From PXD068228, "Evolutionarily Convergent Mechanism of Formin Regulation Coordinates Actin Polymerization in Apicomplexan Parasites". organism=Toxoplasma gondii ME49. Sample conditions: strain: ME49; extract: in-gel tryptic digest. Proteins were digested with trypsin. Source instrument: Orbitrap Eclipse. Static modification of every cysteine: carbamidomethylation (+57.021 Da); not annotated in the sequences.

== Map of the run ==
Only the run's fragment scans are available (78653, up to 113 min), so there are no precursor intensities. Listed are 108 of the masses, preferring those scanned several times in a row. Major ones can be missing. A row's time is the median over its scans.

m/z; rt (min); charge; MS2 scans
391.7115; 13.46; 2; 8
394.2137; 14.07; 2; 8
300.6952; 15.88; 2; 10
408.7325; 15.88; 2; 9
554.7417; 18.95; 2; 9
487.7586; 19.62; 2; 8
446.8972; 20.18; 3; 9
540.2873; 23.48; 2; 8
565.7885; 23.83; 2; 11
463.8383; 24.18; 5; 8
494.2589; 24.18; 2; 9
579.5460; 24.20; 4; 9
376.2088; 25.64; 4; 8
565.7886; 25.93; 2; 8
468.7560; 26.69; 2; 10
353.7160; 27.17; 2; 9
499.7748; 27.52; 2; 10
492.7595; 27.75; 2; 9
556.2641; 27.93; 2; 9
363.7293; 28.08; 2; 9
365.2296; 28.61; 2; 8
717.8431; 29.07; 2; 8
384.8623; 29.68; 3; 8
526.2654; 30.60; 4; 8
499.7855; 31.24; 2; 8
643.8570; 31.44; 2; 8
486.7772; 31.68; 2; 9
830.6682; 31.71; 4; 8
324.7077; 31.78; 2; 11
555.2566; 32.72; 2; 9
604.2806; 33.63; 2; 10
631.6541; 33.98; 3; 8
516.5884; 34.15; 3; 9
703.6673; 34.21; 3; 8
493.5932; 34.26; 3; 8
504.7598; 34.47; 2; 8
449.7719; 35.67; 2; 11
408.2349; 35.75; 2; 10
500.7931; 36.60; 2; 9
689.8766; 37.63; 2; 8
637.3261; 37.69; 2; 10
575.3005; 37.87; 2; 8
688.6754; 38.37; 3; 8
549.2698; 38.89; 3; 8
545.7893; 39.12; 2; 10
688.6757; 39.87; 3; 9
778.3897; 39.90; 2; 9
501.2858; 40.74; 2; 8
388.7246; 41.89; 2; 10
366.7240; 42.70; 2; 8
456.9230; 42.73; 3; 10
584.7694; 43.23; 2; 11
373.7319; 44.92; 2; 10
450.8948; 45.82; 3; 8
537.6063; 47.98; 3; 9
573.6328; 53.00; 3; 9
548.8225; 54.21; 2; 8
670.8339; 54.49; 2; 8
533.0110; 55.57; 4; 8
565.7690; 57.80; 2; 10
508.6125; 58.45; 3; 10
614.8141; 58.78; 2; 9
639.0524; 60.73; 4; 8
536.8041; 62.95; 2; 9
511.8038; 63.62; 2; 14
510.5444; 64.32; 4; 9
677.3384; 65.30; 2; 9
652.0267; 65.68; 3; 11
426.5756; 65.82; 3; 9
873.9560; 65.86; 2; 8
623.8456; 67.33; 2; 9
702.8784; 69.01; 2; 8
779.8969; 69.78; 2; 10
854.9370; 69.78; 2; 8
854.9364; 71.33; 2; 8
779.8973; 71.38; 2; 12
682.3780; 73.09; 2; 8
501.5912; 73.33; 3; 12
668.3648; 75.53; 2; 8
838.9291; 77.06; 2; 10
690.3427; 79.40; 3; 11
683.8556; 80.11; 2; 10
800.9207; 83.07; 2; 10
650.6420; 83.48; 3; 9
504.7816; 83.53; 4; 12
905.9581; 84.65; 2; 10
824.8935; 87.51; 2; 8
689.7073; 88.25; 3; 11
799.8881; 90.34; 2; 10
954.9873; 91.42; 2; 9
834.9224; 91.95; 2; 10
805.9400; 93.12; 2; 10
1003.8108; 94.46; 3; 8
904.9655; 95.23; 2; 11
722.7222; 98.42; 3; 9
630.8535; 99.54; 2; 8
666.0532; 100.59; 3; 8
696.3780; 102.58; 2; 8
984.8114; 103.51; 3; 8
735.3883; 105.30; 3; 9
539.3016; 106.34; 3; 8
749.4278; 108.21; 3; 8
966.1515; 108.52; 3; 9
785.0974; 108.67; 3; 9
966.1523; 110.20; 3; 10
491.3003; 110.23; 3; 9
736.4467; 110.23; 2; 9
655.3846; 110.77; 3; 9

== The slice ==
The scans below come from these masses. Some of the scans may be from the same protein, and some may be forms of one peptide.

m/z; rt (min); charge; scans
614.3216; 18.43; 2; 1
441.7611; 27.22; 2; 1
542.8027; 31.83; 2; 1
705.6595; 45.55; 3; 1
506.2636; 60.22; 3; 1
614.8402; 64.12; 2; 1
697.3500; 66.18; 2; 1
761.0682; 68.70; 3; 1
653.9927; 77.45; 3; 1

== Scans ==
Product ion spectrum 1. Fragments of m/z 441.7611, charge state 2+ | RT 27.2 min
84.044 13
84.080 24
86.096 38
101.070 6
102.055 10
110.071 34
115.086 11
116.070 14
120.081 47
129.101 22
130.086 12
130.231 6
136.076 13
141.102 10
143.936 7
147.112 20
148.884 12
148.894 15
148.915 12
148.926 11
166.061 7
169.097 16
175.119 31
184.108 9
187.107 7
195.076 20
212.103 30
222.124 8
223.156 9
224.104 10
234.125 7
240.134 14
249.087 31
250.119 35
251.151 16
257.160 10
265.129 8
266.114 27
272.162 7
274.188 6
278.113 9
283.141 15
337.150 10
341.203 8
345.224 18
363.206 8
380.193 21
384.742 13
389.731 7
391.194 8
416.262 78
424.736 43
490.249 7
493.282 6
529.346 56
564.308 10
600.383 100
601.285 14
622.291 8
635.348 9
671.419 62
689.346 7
Peak assignments: 175.119 y1; 274.188 y2; 345.224 y3; 416.262 y4; 529.346 y5; 600.383 y6; 671.419 y7; 384.742 y8++; 212.103 b2; 283.141 b3; 257.160 y2-NH3; 195.076 b2-NH3; 265.129 b3-H2O; 266.114 b3-NH3; 337.150 b4-NH3; 184.108 a2; 141.102 int(PA-CO); 169.097 int(PA); 240.134 int(PAA); 86.096 Imm-L/I
Rank 1: NPAALAAVR
Probability: 99%

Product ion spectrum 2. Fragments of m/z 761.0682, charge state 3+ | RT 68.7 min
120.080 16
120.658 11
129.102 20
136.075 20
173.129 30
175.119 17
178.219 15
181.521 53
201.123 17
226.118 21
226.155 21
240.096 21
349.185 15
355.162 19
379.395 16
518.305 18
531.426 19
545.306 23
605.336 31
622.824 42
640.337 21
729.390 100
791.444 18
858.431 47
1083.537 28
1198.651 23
Peak assignments: 175.119 y1; 349.185 y3; 545.306 y5; 729.390 y7; 858.431 y8; 1083.537 y10; 1198.651 b11; 355.162 int(PQE); 120.080 Imm-F
Rank 1: LGLQFPKPSETPQEPSPVSSR
Probability: 90%

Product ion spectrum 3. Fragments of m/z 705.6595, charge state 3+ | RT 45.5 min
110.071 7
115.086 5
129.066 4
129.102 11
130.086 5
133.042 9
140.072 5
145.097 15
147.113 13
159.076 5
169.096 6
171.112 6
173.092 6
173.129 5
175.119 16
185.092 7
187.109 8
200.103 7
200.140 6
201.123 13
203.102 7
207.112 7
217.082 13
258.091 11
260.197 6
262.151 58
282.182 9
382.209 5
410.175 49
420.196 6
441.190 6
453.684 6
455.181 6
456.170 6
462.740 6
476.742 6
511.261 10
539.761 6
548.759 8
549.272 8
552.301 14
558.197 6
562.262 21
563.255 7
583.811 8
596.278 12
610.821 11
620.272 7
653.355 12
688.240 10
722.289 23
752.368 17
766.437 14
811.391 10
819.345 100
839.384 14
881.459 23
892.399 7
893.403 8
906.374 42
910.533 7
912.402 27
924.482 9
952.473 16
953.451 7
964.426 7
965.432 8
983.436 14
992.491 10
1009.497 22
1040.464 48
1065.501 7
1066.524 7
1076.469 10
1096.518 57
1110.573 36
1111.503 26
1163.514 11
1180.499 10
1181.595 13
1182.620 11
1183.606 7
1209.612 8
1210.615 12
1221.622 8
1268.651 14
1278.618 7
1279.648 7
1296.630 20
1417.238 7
Peak assignments: 175.119 y1; 262.151 y2; 562.262 y6; 722.289 y7; 819.345 y8; 410.175 y8++; 906.374 y9; 453.684 y9++; 1076.469 y11; 1163.514 y12; 129.066 b2; 511.261 b5; 839.384 b8; 420.196 b8++; 952.473 b9; 476.742 b9++; 1096.518 b11; 548.759 b11++; 1209.612 b12; 1296.630 b13; 539.761 b11-H2O++; 1278.618 b13-H2O; 811.391 a8; 1268.651 a13; 171.112 int(GL); 173.129 int(LS-CO); 185.092 int(SP); 201.123 int(LS); 258.091 int(PC); 558.197 int(PCGAGD); 133.042 Imm-C(cam)
Rank 1: AGPERPCALSGLSPCGAGDSR
Probability: 99%

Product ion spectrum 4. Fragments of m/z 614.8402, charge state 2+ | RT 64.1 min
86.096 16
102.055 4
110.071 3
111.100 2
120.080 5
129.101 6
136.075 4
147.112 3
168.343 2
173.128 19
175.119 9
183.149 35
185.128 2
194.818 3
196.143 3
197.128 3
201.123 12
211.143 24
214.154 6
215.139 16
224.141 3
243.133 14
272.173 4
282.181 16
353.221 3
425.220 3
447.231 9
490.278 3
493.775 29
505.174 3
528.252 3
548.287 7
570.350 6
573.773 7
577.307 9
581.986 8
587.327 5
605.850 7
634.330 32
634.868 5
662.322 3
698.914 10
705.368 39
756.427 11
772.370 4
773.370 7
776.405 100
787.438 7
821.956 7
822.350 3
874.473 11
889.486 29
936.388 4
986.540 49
Peak assignments: 175.119 y1; 272.173 y2; 490.278 y4; 577.307 y5; 634.330 y6; 705.368 y7; 776.405 y8; 889.486 y9; 986.540 y10; 493.775 y10++; 243.133 b2; 215.139 a2; 183.149 int(PL-CO); 185.128 int(LA); 211.143 int(PL); 282.181 int(PLA); 86.096 Imm-L/I; 102.055 Imm-E; 120.080 Imm-F
Rank 1: LEPLAAGSAFPR
Probability: 99%

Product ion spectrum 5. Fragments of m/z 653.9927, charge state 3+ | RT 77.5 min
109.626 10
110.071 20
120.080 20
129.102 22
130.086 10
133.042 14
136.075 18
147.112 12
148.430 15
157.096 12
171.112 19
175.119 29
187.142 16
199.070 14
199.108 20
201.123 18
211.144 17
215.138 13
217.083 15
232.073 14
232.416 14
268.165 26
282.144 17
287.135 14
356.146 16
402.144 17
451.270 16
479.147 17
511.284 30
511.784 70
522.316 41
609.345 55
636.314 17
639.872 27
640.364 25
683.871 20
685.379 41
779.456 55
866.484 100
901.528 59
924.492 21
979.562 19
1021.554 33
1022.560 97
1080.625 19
Peak assignments: 175.119 y1; 522.316 y4; 609.345 y5; 779.456 y7; 866.484 y8; 979.562 y9; 1080.625 y10; 639.872 y12++; 217.083 b2; 199.070 b2-H2O; 110.071 Imm-H; 120.080 Imm-F; 133.042 Imm-C(cam)
Rank 1: ESACFSPTTLSGLSPLHR
Probability: 99%

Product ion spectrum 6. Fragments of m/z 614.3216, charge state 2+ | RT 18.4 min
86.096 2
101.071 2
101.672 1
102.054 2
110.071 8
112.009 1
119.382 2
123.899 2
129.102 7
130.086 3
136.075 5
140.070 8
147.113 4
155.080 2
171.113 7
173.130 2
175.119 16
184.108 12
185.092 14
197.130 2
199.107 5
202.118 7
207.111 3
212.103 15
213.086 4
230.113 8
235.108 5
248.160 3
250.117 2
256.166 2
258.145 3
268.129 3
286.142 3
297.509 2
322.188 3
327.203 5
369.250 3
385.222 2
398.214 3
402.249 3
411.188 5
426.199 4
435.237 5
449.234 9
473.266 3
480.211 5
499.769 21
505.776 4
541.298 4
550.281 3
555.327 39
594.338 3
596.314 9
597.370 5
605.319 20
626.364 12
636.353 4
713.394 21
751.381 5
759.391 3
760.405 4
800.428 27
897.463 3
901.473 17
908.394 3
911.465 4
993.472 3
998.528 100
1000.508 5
Peak assignments: 175.119 y1; 555.327 y5; 626.364 y6; 713.394 y7; 800.428 y8; 901.473 y9; 998.528 y10; 499.769 y10++; 230.113 b2; 212.103 b2-H2O; 213.086 b2-NH3; 411.188 b4-NH3; 101.071 a1; 202.118 a2; 605.319 precursor-H2O++; 171.113 int(TP-CO); 185.092 int(PS); 197.130 int(PV); 199.107 int(TP); 268.129 int(PTS-H2O); 286.142 int(PTS)
Rank 1: QTPTSSAPSPVR
Probability: 99%

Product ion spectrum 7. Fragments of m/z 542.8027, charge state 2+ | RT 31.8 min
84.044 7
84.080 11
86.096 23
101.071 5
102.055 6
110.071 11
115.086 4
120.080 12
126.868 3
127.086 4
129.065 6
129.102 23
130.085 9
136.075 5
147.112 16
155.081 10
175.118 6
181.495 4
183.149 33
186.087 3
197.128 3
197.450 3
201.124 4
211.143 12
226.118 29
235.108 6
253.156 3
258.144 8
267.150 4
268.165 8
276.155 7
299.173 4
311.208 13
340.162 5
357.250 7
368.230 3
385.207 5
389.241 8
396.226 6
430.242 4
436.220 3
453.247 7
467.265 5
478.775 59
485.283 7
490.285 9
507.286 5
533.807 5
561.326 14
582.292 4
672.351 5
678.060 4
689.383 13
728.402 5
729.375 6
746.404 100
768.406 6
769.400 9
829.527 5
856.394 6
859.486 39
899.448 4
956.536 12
Peak assignments: 147.112 y1; 276.155 y2; 389.241 y3; 490.285 y4; 561.326 y5; 689.383 y6; 746.404 y7; 859.486 y8; 430.242 y8++; 956.536 y9; 478.775 y9++; 507.286 y10++; 129.065 b2; 226.118 b3; 396.226 b5; 129.102 y1-H2O; 130.085 y1-NH3; 258.144 y2-H2O; 672.351 y6-NH3; 728.402 y7-H2O; 729.375 y7-NH3; 101.071 a2; 368.230 a5; 533.807 precursor-H2O++; 127.086 int(GP-CO); 155.081 int(GP); 183.149 int(PL-CO); 186.087 int(GQ); 211.143 int(PL); 268.165 int(GPL); 299.173 int(LGQ); 467.265 int(PLGQA); 84.044 Imm-E-H2O; 84.080 Imm-K-NH3; 86.096 Imm-L/I; 102.055 Imm-E
Rank 1: AGPLGQATIEK
Probability: 99%

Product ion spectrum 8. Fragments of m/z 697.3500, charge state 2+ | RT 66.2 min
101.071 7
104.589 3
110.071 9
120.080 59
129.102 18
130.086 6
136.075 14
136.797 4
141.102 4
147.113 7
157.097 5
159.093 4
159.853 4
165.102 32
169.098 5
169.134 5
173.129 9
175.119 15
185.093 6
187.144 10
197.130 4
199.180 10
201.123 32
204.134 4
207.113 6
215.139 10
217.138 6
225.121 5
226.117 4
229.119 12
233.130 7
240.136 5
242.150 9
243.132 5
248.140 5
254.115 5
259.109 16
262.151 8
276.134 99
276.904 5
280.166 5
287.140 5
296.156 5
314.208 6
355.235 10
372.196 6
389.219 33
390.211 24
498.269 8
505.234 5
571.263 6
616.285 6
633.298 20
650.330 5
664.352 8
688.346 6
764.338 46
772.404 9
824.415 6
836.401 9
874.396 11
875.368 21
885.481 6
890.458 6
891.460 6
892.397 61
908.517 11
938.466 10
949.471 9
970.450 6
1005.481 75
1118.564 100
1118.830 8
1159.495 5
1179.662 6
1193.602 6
Peak assignments: 175.119 y1; 262.151 y2; 390.211 y3; 505.234 y4; 633.298 y5; 764.338 y6; 892.397 y7; 1005.481 y8; 1118.564 y9; 276.134 b2; 389.219 b3; 875.368 y7-NH3; 259.109 b2-NH3; 372.196 b3-NH3; 248.140 a2; 688.346 precursor-H2O++; 242.150 int(QL); 355.235 int(QLL); 101.071 Imm-Q; 120.080 Imm-F
Rank 1: FQLLQMQDQSR
Probability: 99%

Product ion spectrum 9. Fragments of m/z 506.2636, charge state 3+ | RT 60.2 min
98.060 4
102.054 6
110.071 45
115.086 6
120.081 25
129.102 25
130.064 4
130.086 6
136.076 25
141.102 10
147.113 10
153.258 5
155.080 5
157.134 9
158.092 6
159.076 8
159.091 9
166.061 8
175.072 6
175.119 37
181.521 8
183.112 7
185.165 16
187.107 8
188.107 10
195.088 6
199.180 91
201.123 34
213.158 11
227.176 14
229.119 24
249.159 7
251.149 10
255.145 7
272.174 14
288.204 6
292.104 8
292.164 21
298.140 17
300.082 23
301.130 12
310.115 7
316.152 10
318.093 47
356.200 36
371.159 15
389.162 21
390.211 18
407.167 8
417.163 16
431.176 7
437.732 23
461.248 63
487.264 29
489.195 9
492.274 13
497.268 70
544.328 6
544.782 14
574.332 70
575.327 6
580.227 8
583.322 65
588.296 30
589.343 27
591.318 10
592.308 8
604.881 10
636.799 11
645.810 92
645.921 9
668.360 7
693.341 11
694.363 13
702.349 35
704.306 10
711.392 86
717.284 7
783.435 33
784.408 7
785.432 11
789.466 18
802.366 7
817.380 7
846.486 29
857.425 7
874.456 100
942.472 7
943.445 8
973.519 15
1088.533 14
Peak assignments: 175.119 y1; 390.211 y3; 461.248 y4; 574.332 y5; 711.392 y6; 356.200 y6++; 874.456 y7; 437.732 y7++; 973.519 y8; 487.264 y8++; 544.782 y9++; 588.296 y10++; 645.810 y11++; 702.349 y12++; 227.176 b2; 943.445 b8; 158.092 y1-NH3; 694.363 y6-NH3; 857.425 y7-NH3; 636.799 y11-H2O++; 693.341 y12-H2O++; 199.180 a2; 159.076 int(AS); 201.123 int(LD-CO); 229.119 int(LD); 251.149 int(HL); 298.140 int(LDS-H2O); 300.082 int(DSD-H2O); 301.130 int(YH); 316.152 int(LDS); 318.093 int(DSD); 417.163 int(DSDV); 431.176 int(LDSD); 110.071 Imm-H; 136.076 Imm-Y
Rank 1: LLDSDVYHLASQR
Probability: 99%

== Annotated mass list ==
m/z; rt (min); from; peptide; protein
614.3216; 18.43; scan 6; QTPTSSAPSPVR; Uncharacterized protein (S8EWA6)
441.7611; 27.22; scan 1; NPAALAAVR; Uncharacterized protein (S8EWA6)
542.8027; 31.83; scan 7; AGPLGQATIEK; Uncharacterized protein (S8EWA6)
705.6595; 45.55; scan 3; AGPERPCALSGLSPCGAGDSR; Uncharacterized protein (S8EWA6)
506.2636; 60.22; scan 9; LLDSDVYHLASQR; Uncharacterized protein (S8EWA6)
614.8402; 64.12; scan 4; LEPLAAGSAFPR; Uncharacterized protein (S8EWA6)
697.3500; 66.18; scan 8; FQLLQMQDQSR; Uncharacterized protein (S8EWA6)
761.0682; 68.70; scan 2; LGLQFPKPSETPQEPSPVSSR; Uncharacterized protein (S8EWA6)
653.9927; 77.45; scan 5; ESACFSPTTLSGLSPLHR; Uncharacterized protein (S8EWA6)

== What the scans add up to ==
- Scans 1, 2, 3, 4, 5, 6, 7, 8 and 9: 9 peptides of Uncharacterized protein (TGME49_236560, S8EWA6). These scans cover residues 27-44, 78-98, 275-295, 373-383, 496-528, 751-763 and 846-856 of its 2482 residues.